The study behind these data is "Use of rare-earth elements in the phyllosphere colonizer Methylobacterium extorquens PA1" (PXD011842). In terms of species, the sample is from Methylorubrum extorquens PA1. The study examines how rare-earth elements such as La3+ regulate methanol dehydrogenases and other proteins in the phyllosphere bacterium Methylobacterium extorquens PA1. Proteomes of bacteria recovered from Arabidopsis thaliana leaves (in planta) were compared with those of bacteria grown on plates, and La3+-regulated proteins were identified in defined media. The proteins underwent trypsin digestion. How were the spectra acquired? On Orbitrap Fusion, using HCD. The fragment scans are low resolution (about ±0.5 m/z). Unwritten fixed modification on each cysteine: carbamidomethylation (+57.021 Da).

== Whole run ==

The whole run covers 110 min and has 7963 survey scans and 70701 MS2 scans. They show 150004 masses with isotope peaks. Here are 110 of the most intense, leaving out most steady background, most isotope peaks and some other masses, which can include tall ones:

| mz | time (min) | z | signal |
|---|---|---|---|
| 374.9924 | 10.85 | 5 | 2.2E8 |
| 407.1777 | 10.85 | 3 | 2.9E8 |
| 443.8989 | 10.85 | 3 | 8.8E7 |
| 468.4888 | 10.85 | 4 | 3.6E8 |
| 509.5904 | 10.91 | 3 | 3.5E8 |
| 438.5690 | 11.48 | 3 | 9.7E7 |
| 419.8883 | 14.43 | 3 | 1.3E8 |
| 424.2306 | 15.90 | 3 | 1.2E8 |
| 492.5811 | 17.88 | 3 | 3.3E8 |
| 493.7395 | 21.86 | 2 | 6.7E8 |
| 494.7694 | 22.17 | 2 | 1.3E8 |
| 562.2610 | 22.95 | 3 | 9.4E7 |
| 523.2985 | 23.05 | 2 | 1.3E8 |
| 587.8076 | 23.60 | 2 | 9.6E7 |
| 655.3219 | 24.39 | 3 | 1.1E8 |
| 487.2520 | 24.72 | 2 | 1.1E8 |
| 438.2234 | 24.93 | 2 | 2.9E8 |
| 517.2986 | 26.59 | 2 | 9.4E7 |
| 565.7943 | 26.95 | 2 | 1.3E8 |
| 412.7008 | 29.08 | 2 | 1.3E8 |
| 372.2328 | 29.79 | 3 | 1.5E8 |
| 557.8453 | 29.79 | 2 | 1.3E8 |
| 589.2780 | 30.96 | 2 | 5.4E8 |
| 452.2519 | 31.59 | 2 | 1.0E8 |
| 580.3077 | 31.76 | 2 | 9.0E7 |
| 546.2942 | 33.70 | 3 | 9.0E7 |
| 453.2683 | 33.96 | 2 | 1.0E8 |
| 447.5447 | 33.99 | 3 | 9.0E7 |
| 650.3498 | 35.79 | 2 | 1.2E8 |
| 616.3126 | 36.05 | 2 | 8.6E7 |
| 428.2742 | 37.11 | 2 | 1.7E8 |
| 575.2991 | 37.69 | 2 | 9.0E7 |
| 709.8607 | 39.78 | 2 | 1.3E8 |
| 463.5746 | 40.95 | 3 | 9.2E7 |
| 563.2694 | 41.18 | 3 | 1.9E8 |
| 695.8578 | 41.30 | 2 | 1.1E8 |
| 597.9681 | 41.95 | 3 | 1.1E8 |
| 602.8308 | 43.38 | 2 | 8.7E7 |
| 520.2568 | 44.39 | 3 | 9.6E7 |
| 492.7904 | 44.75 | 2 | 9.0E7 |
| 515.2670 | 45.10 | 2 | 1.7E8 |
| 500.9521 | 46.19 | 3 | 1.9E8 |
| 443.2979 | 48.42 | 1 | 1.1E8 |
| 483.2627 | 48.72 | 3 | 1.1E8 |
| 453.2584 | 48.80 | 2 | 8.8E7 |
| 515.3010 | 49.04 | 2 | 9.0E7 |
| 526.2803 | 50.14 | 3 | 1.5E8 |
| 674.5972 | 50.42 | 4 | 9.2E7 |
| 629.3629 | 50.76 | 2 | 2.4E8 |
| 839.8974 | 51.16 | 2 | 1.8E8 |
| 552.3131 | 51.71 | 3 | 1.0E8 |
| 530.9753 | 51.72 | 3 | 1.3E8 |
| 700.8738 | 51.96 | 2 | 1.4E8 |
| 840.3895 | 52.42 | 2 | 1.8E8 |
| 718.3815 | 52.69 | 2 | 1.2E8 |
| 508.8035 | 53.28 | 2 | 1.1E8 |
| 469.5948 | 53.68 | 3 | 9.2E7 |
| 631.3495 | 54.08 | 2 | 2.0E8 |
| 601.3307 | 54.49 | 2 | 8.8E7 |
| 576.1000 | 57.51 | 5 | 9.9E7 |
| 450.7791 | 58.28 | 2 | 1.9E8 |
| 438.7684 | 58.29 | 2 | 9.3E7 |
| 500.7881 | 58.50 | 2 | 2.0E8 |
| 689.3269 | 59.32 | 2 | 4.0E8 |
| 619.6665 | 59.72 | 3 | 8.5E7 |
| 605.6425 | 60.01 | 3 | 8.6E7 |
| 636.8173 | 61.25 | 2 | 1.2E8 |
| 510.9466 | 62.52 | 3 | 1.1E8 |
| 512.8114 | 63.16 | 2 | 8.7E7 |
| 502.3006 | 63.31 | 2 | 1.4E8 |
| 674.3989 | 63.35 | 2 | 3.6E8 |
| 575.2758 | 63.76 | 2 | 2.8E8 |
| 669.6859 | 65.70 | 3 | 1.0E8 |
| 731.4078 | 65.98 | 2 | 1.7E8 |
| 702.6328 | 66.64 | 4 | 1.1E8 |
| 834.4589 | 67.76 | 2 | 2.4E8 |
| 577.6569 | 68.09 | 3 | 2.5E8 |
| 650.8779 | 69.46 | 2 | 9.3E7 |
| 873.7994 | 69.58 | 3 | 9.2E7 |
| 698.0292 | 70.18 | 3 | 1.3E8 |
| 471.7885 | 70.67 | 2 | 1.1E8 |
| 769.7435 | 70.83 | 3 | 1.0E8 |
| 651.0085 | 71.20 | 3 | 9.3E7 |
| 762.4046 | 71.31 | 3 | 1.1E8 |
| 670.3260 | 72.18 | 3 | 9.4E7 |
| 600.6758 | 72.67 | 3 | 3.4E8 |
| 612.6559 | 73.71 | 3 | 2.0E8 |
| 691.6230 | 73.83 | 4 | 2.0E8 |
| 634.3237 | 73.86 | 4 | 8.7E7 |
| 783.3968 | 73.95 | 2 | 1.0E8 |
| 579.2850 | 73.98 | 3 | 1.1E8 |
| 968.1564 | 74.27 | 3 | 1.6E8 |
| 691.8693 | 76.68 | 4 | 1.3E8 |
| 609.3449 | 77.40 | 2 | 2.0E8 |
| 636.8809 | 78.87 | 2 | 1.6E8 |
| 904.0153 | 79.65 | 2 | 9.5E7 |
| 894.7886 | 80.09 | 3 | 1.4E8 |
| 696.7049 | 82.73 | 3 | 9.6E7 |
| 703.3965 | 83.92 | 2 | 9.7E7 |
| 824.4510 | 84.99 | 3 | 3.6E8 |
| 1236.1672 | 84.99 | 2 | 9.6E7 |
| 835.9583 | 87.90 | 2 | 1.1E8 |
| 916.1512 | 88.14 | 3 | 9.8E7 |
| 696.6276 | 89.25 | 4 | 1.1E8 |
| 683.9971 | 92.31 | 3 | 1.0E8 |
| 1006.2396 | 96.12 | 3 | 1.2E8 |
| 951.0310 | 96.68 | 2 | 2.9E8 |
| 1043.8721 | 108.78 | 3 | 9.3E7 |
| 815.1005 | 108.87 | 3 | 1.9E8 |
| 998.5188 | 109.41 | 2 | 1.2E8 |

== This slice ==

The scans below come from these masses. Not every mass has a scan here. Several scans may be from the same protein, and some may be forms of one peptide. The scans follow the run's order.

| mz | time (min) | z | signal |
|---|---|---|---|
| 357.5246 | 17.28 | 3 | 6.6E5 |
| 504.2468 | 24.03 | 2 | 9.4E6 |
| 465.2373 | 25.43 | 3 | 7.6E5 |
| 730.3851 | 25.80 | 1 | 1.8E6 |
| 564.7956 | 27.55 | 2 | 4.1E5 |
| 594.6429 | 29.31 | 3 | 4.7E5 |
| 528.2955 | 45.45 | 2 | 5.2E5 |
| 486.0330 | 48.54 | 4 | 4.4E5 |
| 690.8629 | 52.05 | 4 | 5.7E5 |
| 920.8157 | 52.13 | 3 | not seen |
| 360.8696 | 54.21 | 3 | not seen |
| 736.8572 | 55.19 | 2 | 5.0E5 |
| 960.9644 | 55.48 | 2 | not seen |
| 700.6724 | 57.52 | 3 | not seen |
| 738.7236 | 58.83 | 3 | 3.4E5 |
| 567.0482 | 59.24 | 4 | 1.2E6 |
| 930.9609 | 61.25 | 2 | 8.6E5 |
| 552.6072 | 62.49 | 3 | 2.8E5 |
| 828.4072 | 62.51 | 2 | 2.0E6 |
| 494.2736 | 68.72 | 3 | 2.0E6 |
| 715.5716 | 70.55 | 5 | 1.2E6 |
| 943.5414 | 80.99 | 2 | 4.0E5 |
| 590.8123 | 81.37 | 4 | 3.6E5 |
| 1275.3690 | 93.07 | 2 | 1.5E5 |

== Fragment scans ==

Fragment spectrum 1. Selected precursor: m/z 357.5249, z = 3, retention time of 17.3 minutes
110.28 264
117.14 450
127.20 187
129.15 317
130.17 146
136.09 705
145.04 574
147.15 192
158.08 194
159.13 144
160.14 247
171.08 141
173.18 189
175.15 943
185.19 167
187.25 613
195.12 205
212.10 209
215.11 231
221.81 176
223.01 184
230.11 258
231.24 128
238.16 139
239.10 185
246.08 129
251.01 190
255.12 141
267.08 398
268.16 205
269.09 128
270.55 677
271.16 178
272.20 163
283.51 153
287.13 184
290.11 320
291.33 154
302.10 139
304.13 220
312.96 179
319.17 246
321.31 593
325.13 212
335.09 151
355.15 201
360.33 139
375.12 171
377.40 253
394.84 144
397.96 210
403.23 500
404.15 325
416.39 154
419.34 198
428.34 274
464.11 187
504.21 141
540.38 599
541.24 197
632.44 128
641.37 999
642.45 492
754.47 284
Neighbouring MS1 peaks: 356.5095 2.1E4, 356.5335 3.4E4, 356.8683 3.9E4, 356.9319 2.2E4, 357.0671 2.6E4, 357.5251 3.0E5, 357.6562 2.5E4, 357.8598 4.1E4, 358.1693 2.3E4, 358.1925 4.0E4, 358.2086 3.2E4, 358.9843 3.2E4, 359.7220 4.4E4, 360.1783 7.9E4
Peak assignments: y1 (175.15) | y2 (290.11) | y3 (403.23) | y4 (540.38) | y5 (641.37) | y5^2 (321.31) | y6 (754.47) | y7^2 (428.34) | b2 (145.04) | y1-NH3 (158.08) | a2 (117.14) | y4 isotope (541.24) | y5 isotope (642.45)
Peptide candidates: {"SGATLTHIDR": "firm, 99%"}
Source protein: Cyclic pyranopterin monophosphate synthase (moaC, A0A1P8QMQ8, Methylorubrum extorquens)

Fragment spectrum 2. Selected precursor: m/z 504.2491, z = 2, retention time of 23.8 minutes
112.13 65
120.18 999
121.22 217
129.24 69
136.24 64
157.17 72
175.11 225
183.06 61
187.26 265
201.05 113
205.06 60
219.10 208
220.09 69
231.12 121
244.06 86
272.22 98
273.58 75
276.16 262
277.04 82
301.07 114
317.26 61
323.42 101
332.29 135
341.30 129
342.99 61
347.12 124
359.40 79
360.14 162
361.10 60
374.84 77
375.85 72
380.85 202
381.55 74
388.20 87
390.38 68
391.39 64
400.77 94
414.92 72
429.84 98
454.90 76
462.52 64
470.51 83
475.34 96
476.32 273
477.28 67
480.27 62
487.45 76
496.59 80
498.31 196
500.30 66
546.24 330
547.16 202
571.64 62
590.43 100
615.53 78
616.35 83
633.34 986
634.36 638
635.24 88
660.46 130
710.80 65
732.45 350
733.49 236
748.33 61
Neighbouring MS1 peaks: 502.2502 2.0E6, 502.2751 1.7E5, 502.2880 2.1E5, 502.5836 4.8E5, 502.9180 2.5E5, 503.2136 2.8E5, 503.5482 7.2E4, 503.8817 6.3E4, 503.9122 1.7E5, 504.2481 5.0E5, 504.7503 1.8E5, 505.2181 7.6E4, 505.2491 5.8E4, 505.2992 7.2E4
Peak assignments: y1 (175.11) | y3 (360.14) | y4 (475.34) | y5 (546.24) | y6 (633.34) | y6^2 (317.26) | y7 (732.45) | b3 (276.16) | y1-H2O (157.17) | a4 (347.12) | Imm-F (120.18)
Peptide candidates: {"AGFVSADNAR": "firm, 99%"}
Source protein: Conserved protein (Orf9) involved in biosynthesis of tetrahydromethanopterin (TK0001_4138, A0A2N9AU38, Methylorubrum extorquens)

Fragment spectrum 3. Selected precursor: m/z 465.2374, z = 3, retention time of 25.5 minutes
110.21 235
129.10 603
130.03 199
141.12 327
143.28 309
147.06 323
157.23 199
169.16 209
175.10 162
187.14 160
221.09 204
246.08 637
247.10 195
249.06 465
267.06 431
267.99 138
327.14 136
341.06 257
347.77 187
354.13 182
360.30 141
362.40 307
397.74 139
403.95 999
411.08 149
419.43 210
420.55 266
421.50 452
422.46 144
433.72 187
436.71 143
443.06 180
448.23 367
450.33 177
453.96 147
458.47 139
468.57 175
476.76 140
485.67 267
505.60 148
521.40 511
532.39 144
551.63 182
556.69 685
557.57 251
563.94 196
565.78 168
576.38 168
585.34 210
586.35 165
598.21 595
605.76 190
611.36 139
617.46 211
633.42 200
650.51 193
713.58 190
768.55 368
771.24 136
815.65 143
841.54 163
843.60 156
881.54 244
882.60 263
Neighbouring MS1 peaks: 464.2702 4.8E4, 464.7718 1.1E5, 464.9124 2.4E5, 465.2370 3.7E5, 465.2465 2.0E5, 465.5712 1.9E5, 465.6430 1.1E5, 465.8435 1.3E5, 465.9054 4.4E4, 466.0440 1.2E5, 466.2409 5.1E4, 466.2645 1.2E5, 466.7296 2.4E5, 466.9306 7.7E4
Peak assignments: y1 (175.10) | y3 (448.23) | y4 (585.34) | y7 (841.54) | y7^2 (421.50) | y8^2 (485.67) | y9^2 (521.40) | y10^2 (556.69) | y11^3 (403.95) | a2 or y1-H2O (157.23) | Imm-H (110.21)
Peptide candidates: {"LAPAAEGAQHSWR": "firm, 99%"}
Source protein: Trehalase (KEC54_25845, A0AAX3WI83, Methylorubrum extorquens)

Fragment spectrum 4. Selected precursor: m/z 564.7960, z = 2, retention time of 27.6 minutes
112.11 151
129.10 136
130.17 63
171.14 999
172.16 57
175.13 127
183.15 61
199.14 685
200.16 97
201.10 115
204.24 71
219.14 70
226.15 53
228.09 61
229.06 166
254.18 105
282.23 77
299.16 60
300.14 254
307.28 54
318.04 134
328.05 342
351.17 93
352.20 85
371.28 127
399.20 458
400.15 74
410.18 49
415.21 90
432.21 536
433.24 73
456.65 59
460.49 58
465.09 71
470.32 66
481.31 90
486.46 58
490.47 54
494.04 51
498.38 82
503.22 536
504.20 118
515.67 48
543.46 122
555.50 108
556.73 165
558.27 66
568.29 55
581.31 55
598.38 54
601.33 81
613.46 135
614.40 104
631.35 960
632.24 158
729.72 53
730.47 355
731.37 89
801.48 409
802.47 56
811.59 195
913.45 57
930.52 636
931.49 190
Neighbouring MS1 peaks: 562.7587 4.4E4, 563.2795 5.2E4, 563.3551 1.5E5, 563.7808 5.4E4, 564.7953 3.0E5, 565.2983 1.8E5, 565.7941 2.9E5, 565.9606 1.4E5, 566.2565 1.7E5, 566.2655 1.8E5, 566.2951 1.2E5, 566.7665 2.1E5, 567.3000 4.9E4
Peak assignments: y1 (175.13) | y3 (432.21) | y4 (503.22) | y5 (631.35) | y6 (730.47) | y7 (801.48) | y8 (930.52) | b2 (199.14) | b3 (328.05) | b4 (399.20) | b5 (498.38) | y2-NH3 (318.04) | y3-NH3 (415.21) | y8-NH3 (913.45) | a2 (171.14) | a3 (300.14) | a4 (371.28) | a5 (470.32) | a6 (598.38) | b4 isotope (400.15) | y3 isotope (433.24) | y4 isotope (504.20) | y5 isotope (632.24) | y6 isotope (731.37) | y7 isotope (802.47) | y8 isotope (931.49)
Peptide candidates: {"VVEAVQAPCR": "firm, 99%"}
Source protein: Conserved protein (Orf9) involved in biosynthesis of tetrahydromethanopterin (TK0001_4138, A0A2N9AU38, Methylorubrum extorquens)

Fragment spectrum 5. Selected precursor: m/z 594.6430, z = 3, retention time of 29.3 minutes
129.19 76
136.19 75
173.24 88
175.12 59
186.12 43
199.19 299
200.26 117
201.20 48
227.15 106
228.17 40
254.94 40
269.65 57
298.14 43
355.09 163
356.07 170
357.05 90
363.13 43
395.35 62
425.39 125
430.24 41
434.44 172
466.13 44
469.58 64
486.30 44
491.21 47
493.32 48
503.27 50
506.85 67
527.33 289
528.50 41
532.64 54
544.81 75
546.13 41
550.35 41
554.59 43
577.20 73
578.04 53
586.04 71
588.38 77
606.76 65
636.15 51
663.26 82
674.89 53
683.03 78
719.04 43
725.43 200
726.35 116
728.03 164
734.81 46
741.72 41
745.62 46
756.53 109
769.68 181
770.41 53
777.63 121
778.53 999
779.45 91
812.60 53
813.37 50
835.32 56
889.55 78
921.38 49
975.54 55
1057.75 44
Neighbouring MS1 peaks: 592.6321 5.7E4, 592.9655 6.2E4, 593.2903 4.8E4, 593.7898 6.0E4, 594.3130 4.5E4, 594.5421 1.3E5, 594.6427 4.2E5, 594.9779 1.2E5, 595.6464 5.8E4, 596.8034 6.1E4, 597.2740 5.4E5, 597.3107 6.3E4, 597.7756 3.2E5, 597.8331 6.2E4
Peak assignments: y1 (175.12) | y4 (430.24) | y5 (527.33) | y7 (725.43) | y12^2 (663.26) | y13^2 (728.03) | y14^2 (778.53) | b2 (227.15) | b9 (1057.75) | y14-H2O^2 (769.68) | a2 (199.19) | y7 isotope (726.35)
Peptide candidates: {"LLTENRDNTPTPTGPR": "firm, 99%"}
Source protein: Small ribosomal subunit biogenesis GTPase RsgA (rsgA, A0AAX3WJV6, Methylorubrum extorquens)

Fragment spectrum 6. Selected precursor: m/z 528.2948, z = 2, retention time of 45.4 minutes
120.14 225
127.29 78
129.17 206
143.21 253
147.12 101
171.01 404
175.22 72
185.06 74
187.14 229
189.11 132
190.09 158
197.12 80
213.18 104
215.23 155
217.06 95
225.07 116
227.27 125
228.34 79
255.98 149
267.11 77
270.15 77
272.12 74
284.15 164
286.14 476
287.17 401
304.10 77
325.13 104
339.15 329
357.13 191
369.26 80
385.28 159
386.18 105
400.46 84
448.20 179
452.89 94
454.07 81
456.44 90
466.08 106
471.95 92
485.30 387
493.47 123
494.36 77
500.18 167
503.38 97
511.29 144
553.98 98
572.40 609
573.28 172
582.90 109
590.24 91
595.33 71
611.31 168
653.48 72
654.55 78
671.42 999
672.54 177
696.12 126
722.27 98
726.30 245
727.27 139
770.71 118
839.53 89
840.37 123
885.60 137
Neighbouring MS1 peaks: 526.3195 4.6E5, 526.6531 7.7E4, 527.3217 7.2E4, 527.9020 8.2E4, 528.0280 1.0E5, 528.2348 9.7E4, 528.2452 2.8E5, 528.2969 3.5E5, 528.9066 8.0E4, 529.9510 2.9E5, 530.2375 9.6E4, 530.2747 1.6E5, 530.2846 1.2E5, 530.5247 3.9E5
Peak assignments: y1 (175.22) | y2 (272.12) | y4 (485.30) | y5 (572.40) | y6 (671.42) | y8 (885.60) | b2 (171.01) | b3 (286.14) | b4 (385.28) | y6-H2O (653.48) | a2 (143.21) | y5 isotope (573.28) | y6 isotope (672.54)
Peptide candidates: {"GLDVVSVNPR": "firm, 99%"}
Source protein: Small ribosomal subunit biogenesis GTPase RsgA (rsgA, A0AAX3WJV6, Methylorubrum extorquens)

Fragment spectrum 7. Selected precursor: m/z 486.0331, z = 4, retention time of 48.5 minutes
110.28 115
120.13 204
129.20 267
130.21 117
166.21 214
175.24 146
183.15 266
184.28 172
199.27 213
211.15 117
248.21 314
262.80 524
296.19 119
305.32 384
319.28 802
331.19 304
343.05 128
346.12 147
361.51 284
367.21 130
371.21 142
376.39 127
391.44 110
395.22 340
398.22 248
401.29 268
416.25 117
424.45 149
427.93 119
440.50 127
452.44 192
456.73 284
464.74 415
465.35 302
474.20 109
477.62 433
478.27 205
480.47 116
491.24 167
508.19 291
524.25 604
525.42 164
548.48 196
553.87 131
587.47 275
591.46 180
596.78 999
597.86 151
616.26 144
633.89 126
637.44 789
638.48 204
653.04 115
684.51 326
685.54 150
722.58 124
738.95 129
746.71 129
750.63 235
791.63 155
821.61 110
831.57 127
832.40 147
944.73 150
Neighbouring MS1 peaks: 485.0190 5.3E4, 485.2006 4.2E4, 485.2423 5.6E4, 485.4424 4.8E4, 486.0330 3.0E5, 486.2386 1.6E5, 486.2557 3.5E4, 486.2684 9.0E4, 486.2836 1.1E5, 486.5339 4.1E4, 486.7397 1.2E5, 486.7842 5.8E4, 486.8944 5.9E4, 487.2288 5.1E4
Peak assignments: y2 (248.21) | y5 (587.47) | y6 (684.51) | y7 (821.61) | y8^2 (491.24) | y10^2 (596.78) | y11^2 (653.04) | b3 (395.22) | b4 (524.25) | b4^2 (262.80) | b5 (637.44) | b5^2 (319.28) | b7^2 (424.45) | a1 or y1-H2O (129.20) | b4 isotope (525.42) | b5 isotope (638.48) | y6 isotope (685.54)
Peptide candidates: {"RTHELIPLCHPLLITK": "firm, 99%"}
Source protein: Cyclic pyranopterin monophosphate synthase (moaC, A0A1P8QMQ8, Methylorubrum extorquens)

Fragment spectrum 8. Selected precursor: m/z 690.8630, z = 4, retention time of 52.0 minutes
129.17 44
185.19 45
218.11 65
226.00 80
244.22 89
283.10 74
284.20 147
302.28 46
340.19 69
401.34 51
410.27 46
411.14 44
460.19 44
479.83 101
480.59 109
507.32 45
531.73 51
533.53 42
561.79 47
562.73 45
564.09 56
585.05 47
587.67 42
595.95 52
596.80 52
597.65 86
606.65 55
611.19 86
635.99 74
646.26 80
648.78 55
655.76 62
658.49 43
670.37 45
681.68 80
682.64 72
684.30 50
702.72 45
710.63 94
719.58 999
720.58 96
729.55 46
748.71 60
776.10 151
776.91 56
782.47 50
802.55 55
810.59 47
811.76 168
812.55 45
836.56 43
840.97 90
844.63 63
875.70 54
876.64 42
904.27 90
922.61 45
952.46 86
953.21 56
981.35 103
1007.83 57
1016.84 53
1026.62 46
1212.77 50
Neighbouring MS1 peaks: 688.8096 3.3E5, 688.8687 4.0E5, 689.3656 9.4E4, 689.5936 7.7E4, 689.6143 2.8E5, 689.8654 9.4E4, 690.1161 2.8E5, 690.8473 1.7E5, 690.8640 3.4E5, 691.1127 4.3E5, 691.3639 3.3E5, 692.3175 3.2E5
Peak assignments: y2 (218.11) | y11 (1212.77) | y13^2 (719.58) | y14^2 (776.10) | y15^2 (811.76) | y16^2 (875.70) | y17^2 (904.27) | y18^2 (952.46) | y19^2 (981.35) | b3 (302.28) | b4 (401.34) | b7 (729.55) | y1-H2O (129.17) | b3-H2O (284.20) | b8-H2O (782.47) | y13-H2O^2 or b15^2 (710.63)
Peptide candidates: {"STLVNTLAGPGQALPQETGGIREHDAK": "firm, 99%"}
Source protein: Small ribosomal subunit biogenesis GTPase RsgA (rsgA, A0AAX3WJV6, Methylorubrum extorquens)

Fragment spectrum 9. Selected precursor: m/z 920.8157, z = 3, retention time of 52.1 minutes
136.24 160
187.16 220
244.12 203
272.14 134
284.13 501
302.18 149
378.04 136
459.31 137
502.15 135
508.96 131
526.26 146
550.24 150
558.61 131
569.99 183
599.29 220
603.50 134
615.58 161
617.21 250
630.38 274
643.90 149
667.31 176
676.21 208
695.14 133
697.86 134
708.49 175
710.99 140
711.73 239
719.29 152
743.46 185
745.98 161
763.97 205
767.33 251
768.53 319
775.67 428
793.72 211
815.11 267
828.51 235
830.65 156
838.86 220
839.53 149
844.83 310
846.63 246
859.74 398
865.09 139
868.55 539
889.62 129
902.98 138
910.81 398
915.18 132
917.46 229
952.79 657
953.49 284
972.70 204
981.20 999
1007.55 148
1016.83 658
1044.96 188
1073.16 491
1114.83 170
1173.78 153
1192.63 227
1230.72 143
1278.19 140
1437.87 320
Same neutral mass as scan 8, in a different charge state and at about the same time. Recurring here: scan 8's b3, y13^2, y18^2 and y19^2.
Peak assignments: y5 (599.29) | y7 (868.55) | y13 (1437.87) | y13^2 (719.29) | y18^2 (952.79) | y19^2 (981.20) | y20^2 (1016.83) | y21^2 (1073.16) | b3 (302.18) | y22-H2O^2 (1114.83) | b3-H2O (284.13) | b17-H2O^2 (830.65) | b17^2 or b9-H2O (839.53) | parent-H2O^3 (915.18)
Peptide candidates: {"STLVNTLAGPGQALPQETGGIREHDAK": "good, 90%"}
Source protein: Small ribosomal subunit biogenesis GTPase RsgA (rsgA, A0AAX3WJV6, Methylorubrum extorquens)

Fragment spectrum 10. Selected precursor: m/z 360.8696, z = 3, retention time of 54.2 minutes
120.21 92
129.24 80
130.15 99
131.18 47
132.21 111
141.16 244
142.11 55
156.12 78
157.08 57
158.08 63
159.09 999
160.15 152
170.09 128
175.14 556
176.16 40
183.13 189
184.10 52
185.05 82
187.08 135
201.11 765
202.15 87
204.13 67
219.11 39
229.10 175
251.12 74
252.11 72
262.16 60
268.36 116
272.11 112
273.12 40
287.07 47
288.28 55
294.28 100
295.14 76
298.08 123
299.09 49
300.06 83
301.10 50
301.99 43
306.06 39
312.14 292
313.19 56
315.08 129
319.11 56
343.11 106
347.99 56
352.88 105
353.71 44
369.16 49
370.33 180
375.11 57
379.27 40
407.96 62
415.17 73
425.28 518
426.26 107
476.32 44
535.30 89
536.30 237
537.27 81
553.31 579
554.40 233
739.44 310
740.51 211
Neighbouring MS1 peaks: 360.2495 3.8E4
Peak assignments: y1 (175.14) | y2 (312.14) | y3 (425.28) | y4 (553.31) | y5 (739.44) | y5^2 (370.33) | b2 (229.10) | y1-NH3 (158.08) | y4-NH3 (536.30) | a2 (201.11) | Imm-W (159.09) | y3 isotope (426.26) | y4-NH3 isotope (537.27) | y4 isotope (554.40)
Peptide candidates: {"IDLWQLHR": "firm, 99%"}
Source protein: Aldo/keto reductase (KEC54_26815, A0AAX3WEL7, Methylorubrum extorquens)

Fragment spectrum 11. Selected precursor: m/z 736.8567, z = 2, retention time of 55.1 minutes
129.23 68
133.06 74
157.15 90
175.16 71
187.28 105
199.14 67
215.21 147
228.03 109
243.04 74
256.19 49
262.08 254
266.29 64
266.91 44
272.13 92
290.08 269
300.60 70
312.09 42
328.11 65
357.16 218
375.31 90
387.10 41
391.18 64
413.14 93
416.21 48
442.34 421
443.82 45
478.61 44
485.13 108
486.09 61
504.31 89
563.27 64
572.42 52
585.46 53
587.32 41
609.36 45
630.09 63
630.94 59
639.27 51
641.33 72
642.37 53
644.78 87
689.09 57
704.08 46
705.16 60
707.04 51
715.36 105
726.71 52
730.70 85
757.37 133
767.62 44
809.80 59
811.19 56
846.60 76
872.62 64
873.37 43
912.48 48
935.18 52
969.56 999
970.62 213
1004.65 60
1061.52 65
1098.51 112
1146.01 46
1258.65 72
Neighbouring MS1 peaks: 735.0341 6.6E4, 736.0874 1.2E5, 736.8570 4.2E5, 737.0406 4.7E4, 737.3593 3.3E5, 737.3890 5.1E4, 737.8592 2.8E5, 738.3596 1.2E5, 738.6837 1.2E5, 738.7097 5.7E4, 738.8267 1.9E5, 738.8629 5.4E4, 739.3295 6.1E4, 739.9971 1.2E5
Peak assignments: y1 (175.16) | y4 (442.34) | y7 (757.37) | y8 (872.62) | y9 (969.56) | y9^2 (485.13) | y10 (1098.51) | y11 (1258.65) | b2 (215.21) | b3 (375.31) | b4 (504.31) | y1-H2O (157.15) | b3-H2O (357.16) | a2 (187.28) | y9 isotope (970.62)
Peptide candidates: {"LTCEPDDSLPGLR": "firm, 99%"}
Source protein: Cyclic pyranopterin monophosphate synthase (moaC, A0A1P8QMQ8, Methylorubrum extorquens)

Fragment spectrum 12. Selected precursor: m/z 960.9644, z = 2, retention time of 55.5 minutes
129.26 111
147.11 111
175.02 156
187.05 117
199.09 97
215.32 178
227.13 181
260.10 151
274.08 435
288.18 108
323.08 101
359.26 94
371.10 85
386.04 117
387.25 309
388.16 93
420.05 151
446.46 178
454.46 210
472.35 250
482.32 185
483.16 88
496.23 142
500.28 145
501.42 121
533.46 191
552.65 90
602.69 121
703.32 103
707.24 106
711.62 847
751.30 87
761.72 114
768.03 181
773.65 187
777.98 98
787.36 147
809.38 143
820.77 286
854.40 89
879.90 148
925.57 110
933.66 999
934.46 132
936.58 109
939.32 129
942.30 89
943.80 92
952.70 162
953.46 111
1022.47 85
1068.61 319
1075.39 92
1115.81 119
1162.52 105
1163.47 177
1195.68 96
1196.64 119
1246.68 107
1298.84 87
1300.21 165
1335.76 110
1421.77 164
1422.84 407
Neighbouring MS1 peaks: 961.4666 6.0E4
Peak assignments: y4 (446.46) | y5 (533.46) | y11 (1195.68) | y13 (1421.77) | y13^2 (711.62) | y14^2 (768.03) | b2 (215.32) | b4 (387.25) | b5 (500.28) | y1-H2O (129.26) | b5-H2O (482.32) | a4 (359.26) | a5 (472.35) | b4 isotope (388.16)
Peptide candidates: {"LTGDLPEGADQQYSADLK": "firm, 99%"}
Source protein: Conserved protein (Orf9) involved in biosynthesis of tetrahydromethanopterin (TK0001_4138, A0A2N9AU38, Methylorubrum extorquens)

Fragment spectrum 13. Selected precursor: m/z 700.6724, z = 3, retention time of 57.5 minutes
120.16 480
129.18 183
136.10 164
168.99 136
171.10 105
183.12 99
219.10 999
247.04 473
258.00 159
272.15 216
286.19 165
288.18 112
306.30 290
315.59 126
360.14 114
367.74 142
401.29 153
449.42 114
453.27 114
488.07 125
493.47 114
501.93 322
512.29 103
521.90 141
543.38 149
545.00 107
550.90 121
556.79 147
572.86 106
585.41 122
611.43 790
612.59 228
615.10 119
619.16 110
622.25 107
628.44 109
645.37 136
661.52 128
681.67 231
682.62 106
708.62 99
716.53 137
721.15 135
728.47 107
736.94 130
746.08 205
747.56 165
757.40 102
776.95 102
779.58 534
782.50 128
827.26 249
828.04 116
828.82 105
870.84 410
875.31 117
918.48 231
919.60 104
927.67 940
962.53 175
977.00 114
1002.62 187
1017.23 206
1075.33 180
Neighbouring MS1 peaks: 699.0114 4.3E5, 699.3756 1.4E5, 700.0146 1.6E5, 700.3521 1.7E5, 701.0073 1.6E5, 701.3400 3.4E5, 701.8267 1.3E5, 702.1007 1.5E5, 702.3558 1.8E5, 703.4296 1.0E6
Peak assignments: y2 (272.15) | y3 (401.29) | y5 (611.43) | y7 (779.58) | y14^2 (746.08) | y16^2 (870.84) | y17^2 (927.67) | y18^2 (977.00) | b9 (962.53) | b12^2 (661.52) | a2 (219.10) | Imm-F (120.16) | Imm-Y (136.10) | y5 isotope (612.59)
Peptide candidates: {"FVLSYGASHEDDPAPIEPR": "firm, 99%"}
Source protein: Trehalase (KEC54_25845, A0AAX3WI83, Methylorubrum extorquens)

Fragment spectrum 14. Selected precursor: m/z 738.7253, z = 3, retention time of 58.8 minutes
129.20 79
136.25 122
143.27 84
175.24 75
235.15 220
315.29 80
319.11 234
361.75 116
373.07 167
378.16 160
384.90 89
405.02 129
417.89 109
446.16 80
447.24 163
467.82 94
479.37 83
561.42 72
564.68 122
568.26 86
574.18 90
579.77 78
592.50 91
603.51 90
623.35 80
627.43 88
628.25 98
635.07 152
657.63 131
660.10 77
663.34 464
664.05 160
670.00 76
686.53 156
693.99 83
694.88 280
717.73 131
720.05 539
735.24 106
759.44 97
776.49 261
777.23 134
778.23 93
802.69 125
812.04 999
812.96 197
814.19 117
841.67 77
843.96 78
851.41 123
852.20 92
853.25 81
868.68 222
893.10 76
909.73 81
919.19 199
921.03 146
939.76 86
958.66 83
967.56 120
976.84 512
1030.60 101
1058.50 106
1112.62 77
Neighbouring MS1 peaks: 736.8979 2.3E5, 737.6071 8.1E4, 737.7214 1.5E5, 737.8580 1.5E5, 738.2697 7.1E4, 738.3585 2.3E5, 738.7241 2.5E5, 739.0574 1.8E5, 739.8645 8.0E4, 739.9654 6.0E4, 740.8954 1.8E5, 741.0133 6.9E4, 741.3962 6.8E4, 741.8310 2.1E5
Peak assignments: y1 (175.24) | y3 (405.02) | y7 (759.44) | y11 (1112.62) | y12^2 (635.07) | y14^2 (720.05) | y16^2 (812.04) | y17^2 (868.68) | y18^2 (919.19) | y19^2 (976.84) | y20^2 (1058.50) | b3 (378.16) | b4 (479.37) | b5 (592.50) | b12^2 (657.63) | b15^2 (777.23) | a2 (235.15) | y5-NH3 or b5-H2O (574.18) | b6 or y13^2 (663.34) | b7 or y15^2 (776.49) | Imm-Y (136.25)
Peptide candidates: {"VYDTLAIIGRPNAAPAADTER": "firm, 99%"}
Source protein: Cell envelope integrity EipB family protein (KEC54_26970, A0AAX3WHH1, Methylorubrum extorquens)

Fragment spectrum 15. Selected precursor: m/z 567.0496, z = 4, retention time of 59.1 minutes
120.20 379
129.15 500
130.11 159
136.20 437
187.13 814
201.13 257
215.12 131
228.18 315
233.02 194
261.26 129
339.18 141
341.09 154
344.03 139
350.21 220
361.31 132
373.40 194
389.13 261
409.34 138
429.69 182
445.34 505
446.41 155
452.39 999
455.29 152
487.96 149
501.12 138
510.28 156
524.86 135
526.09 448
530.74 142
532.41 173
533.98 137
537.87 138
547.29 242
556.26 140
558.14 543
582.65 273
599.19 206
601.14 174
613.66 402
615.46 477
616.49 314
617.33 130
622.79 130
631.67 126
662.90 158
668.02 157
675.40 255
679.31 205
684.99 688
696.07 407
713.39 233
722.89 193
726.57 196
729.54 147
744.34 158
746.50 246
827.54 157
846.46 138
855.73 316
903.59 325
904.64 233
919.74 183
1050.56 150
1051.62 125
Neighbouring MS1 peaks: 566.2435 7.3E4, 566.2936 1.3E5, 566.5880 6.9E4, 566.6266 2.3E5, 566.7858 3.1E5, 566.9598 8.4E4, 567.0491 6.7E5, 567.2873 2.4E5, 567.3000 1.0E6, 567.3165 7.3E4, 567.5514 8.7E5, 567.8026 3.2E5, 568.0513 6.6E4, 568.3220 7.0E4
Peak assignments: y4 (556.26) | y7 (903.59) | y7^2 (452.39) | y8 (1050.56) | y8^2 (526.09) | y9^2 (582.65) | y11^3 (445.34) | y12^2 (696.07) | b4 (547.29) | b5 (675.40) | b6 (746.50) | b15^2 (855.73) | a1 (129.15) | Imm-F (120.20) | y7 isotope (904.64) | y8 isotope (1051.62)
Peptide candidates: {"RDQFQAEGAVLFPIHHMIR": "firm, 99%"}
Source protein: Cell envelope integrity EipB family protein (KEC54_26970, A0AAX3WHH1, Methylorubrum extorquens)

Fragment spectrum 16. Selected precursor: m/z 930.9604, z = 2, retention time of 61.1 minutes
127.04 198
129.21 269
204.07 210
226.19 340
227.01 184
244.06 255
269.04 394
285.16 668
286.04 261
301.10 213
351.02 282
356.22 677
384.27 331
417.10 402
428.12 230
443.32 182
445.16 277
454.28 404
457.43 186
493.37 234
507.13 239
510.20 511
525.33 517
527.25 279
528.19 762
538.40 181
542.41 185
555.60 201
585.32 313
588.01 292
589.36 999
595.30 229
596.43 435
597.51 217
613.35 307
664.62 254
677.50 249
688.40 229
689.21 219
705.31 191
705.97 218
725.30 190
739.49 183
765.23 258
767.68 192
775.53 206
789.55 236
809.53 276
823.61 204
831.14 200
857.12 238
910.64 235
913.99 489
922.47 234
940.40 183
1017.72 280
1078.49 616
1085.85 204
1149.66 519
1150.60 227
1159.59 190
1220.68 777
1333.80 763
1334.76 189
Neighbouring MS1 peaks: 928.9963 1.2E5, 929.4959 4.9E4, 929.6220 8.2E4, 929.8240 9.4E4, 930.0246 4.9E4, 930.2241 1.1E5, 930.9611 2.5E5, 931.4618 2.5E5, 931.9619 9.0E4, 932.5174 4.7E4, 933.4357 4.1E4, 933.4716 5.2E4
Peak assignments: y3 (417.10) | y5 (589.36) | y6 (688.40) | y7 (789.55) | y9 (1078.49) | y10 (1149.66) | y11 (1220.68) | y12 (1333.80) | b3 (285.16) | b4 (356.22) | b5 (457.43) | b6 (528.19) | b6-H2O (510.20) | a7 (613.35) | y10 isotope (1150.60) | y12 isotope (1334.76)
Peptide candidates: {"AVNATALAACETVGDIER": "firm, 99%"}
Source protein: Acyl carrier protein (BK022_02420, A0A1S1P4T9, Methylorubrum extorquens)

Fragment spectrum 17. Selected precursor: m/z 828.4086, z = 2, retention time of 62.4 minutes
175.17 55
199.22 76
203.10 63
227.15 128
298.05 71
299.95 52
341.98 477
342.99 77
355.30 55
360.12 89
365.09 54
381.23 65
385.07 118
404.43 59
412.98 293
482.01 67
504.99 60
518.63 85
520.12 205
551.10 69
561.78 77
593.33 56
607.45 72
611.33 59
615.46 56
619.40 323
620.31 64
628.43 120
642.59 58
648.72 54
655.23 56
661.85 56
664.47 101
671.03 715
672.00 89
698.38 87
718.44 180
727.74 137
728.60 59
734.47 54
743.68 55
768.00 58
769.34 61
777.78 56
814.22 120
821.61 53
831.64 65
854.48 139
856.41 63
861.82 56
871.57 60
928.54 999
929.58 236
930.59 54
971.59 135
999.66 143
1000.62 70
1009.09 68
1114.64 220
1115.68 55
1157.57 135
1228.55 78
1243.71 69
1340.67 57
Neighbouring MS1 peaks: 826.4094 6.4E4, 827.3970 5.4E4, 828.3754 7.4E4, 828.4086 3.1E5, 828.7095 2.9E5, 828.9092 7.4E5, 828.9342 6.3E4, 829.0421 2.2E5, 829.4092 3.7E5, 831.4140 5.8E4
Peak assignments: y4 (360.12) | y5 (520.12) | y6 (619.40) | y7 (718.44) | y8 (831.64) | y9 (928.54) | y10 (999.66) | y11 (1114.64) | y12 (1243.71) | y13 (1340.67) | y13^2 (671.03) | y14^2 (727.74) | b2 (203.10) | b4 (412.98) | b3-H2O (298.05) | a4 (385.07) | y6 isotope (620.31) | y9 isotope (929.58) | y10 isotope (1000.62) | y11 isotope (1115.68)
Peptide candidates: {"SDLPEDAPLVVCGAGR": "firm, 99%"}
Source protein: Conserved protein (Orf9) involved in biosynthesis of tetrahydromethanopterin (TK0001_4138, A0A2N9AU38, Methylorubrum extorquens)

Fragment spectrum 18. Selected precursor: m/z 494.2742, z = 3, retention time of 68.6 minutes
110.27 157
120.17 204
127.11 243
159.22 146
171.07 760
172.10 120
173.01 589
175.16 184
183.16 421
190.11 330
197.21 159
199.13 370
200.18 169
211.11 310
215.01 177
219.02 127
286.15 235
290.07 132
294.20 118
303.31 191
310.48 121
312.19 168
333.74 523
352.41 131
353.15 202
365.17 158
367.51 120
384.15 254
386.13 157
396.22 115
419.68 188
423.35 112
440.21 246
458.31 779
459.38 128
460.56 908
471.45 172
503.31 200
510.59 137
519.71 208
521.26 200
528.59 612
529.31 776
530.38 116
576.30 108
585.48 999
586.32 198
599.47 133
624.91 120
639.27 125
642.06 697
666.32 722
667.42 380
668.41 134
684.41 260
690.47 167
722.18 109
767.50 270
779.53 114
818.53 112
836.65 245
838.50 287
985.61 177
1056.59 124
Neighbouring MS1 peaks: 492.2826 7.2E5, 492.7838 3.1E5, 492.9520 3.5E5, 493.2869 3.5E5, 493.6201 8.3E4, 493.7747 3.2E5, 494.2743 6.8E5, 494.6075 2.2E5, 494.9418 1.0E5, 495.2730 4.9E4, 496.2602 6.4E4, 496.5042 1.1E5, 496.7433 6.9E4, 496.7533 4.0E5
Peak assignments: y1 (175.16) | y3 (458.31) | y4 (529.31) | y5 (666.32) | y5^2 (333.74) | y6 (767.50) | y6^2 (384.15) | y7 (838.50) | y7^2 (419.68) | y8 (985.61) | y9 (1056.59) | y9^2 (528.59) | y9^3 (353.15) | y10^2 (585.48) | y11^2 (642.06) | y12^2 (690.47) | b2 (199.13) | b3 (312.19) | b3-H2O (294.20) | b10-H2O^2 (503.31) | a2 (171.07) | Imm-F (120.17) | Imm-W (159.22) | y3 isotope (459.38) | y4 isotope (530.38) | y5 isotope (667.42)
Peptide candidates: {"TPLLAFATHAPWR": "firm, 99%"}
Source protein: Conserved protein (Orf9) involved in biosynthesis of tetrahydromethanopterin (TK0001_4138, A0A2N9AU38, Methylorubrum extorquens)

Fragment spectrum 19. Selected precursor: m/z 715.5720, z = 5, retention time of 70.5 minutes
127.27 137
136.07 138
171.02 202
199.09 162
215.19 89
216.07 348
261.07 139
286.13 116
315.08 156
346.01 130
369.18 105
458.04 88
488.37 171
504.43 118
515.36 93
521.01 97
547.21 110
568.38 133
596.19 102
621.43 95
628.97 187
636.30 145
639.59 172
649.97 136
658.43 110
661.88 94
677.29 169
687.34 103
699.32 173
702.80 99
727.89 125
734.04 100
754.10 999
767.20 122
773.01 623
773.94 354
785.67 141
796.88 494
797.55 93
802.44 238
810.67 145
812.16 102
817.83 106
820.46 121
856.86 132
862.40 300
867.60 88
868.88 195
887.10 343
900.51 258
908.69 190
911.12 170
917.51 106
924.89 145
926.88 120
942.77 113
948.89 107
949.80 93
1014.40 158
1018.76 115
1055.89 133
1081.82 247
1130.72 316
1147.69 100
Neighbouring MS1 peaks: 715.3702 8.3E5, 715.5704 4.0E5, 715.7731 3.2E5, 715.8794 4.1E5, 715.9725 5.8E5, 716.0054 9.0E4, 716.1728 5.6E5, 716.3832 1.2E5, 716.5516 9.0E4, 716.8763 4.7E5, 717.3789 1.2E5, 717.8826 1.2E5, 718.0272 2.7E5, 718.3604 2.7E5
Peak assignments: none made
Peptide candidates: no peptide assigned

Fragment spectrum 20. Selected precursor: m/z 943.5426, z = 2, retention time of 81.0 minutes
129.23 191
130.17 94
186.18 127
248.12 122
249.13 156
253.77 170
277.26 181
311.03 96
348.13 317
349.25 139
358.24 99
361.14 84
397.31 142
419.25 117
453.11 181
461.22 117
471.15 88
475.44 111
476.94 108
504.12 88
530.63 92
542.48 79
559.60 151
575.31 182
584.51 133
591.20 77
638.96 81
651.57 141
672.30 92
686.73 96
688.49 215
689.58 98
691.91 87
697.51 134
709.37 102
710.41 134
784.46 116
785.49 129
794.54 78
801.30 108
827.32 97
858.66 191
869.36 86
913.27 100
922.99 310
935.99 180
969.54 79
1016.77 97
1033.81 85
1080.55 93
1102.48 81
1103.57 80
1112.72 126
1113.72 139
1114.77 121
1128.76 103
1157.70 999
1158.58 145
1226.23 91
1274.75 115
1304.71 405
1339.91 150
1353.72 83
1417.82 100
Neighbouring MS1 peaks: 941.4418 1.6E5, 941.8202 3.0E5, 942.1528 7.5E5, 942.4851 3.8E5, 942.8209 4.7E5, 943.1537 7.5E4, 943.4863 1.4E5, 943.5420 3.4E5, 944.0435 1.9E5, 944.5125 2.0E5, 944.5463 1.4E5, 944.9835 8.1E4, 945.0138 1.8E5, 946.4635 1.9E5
Peak assignments: y2 (248.12) | y3 (361.14) | y6 (686.73) | y11 (1112.72) | b2 (277.26) | b3 (348.13) | b4 (461.22) | y1-H2O (129.23) | a2 (249.13)
Peptide candidates: {"YLALANQGGTNPVILLTK": "good, 90%"}
Source protein: Small ribosomal subunit biogenesis GTPase RsgA (rsgA, A0AAX3WJV6, Methylorubrum extorquens)

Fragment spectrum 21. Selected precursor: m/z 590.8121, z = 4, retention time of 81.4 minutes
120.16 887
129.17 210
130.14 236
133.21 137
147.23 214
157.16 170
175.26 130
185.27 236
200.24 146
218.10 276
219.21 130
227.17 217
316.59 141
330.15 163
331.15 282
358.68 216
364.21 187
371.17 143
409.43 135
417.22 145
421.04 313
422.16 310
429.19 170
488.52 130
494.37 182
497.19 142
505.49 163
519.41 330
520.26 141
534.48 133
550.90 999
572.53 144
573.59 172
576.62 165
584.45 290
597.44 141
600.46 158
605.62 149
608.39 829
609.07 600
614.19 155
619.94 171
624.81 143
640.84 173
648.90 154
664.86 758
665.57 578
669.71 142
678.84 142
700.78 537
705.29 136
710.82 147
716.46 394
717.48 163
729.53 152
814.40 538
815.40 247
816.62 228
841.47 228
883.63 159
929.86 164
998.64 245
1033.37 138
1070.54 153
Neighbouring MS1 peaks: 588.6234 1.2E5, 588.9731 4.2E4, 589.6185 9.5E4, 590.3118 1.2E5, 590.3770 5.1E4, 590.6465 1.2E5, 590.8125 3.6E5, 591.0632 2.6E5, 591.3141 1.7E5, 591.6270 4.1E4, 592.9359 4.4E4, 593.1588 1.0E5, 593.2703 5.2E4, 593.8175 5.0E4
Peak assignments: y1 (147.23) | y2 (218.10) | y3 (331.15) | y10^2 (550.90) | y11^2 (608.39) | y12^2 (664.86) | y13^2 (700.78) | b3 (364.21) | b7 (814.40) | b10^2 (573.59) | b13^2 (716.46) | y1-H2O (129.17) | y1-NH3 (130.14) | y2-H2O (200.24) | Imm-F (120.16) | b7 isotope (815.40)
Peptide candidates: {"LHLDYGDFAIDGNLTRLDLAK": "firm, 98%"}
Source protein: Cell envelope integrity EipB family protein (KEC54_26970, A0AAX3WHH1, Methylorubrum extorquens)

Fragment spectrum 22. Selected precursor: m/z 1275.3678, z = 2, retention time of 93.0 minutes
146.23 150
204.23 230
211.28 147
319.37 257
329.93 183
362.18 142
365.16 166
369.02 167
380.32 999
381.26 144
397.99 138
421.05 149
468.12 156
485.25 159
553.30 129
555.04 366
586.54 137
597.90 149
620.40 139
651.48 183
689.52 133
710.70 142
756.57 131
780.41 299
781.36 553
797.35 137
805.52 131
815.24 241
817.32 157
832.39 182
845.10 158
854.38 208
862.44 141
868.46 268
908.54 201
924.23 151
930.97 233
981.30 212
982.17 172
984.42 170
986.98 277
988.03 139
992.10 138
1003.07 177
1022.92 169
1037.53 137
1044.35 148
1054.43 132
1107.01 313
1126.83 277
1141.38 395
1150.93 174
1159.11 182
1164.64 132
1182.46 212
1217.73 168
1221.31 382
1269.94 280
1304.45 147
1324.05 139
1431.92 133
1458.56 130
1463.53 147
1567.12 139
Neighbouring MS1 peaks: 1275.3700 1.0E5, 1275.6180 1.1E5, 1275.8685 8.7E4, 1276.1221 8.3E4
Peak assignments: none made
Peptide candidates: no confident match

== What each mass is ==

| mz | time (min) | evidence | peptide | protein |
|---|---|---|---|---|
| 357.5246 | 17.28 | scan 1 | SGATLTHIDR | moaC |
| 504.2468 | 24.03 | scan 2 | AGFVSADNAR | Conserved protein (Orf9) involved in biosynthesis of tetrahydromethanopterin (A0A2N9AU38) |
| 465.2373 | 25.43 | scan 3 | LAPAAEGAQHSWR | Trehalase (A0AAX3WI83) |
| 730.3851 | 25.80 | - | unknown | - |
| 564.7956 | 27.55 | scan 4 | VVEAVQAPCR | Conserved protein (Orf9) involved in biosynthesis of tetrahydromethanopterin (A0A2N9AU38) |
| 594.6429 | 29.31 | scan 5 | LLTENRDNTPTPTGPR | rsgA |
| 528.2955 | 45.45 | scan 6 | GLDVVSVNPR | rsgA |
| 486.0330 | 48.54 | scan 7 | RTHELIPLCHPLLITK | moaC |
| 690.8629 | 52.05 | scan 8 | STLVNTLAGPGQALPQETGGIREHDAK | rsgA |
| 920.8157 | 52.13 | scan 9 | STLVNTLAGPGQALPQETGGIREHDAK | rsgA |
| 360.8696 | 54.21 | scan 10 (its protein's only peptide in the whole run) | IDLWQLHR | Aldo/keto reductase (A0AAX3WEL7) (rests on one peptide) |
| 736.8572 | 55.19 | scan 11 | LTCEPDDSLPGLR | moaC |
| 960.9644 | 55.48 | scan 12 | LTGDLPEGADQQYSADLK | Conserved protein (Orf9) involved in biosynthesis of tetrahydromethanopterin (A0A2N9AU38) |
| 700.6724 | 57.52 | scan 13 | FVLSYGASHEDDPAPIEPR | Trehalase (A0AAX3WI83) |
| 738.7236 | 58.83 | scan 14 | VYDTLAIIGRPNAAPAADTER | Cell envelope integrity EipB family protein (A0AAX3WHH1) |
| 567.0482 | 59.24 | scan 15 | RDQFQAEGAVLFPIHHMIR | Cell envelope integrity EipB family protein (A0AAX3WHH1) |
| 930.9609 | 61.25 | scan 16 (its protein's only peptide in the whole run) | AVNATALAACETVGDIER | Acyl carrier protein (A0A1S1P4T9) (rests on one peptide) |
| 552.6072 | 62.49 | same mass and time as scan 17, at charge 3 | SDLPEDAPLVVCGAGR | Conserved protein (Orf9) involved in biosynthesis of tetrahydromethanopterin (A0A2N9AU38) |
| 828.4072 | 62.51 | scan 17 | SDLPEDAPLVVCGAGR | Conserved protein (Orf9) involved in biosynthesis of tetrahydromethanopterin (A0A2N9AU38) |
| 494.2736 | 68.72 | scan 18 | TPLLAFATHAPWR | Conserved protein (Orf9) involved in biosynthesis of tetrahydromethanopterin (A0A2N9AU38) |
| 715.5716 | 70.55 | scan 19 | unknown | - |
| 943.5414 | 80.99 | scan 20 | YLALANQGGTNPVILLTK | rsgA |
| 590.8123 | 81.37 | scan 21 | LHLDYGDFAIDGNLTRLDLAK | Cell envelope integrity EipB family protein (A0AAX3WHH1) |
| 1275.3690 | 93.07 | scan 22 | unknown | - |

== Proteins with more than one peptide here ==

- Scans 1, 7 and 11: 3 peptides of Cyclic pyranopterin monophosphate synthase (moaC, A0A1P8QMQ8, Methylorubrum extorquens). These scans cover residues 2-11, 70-85 and 88-100 of its 161 residues.
- Scans 2, 4, 12, 17 and 18: 5 peptides of Conserved protein (Orf9) involved in biosynthesis of tetrahydromethanopterin (TK0001_4138, A0A2N9AU38, Methylorubrum extorquens). These scans cover residues 28-37, 103-112, 181-193, 213-230 and 283-298 of its 344 residues.
- Scans 3 and 13: 2 peptides of Trehalase (KEC54_25845, A0AAX3WI83, Methylorubrum extorquens). These scans cover residues 54-66 and 176-194 of its 619 residues.
- Scans 5, 6, 8, 9 and 20: 4 peptides of Small ribosomal subunit biogenesis GTPase RsgA (rsgA, A0AAX3WJV6, Methylorubrum extorquens). These scans cover residues 135-152, 172-181, 210-236 and 322-337 of its 344 residues.
- Scans 14, 15 and 21: 3 peptides of Cell envelope integrity EipB family protein (KEC54_26970, A0AAX3WHH1, Methylorubrum extorquens). These scans cover residues 145-163, 189-209 and 257-277 of its 288 residues.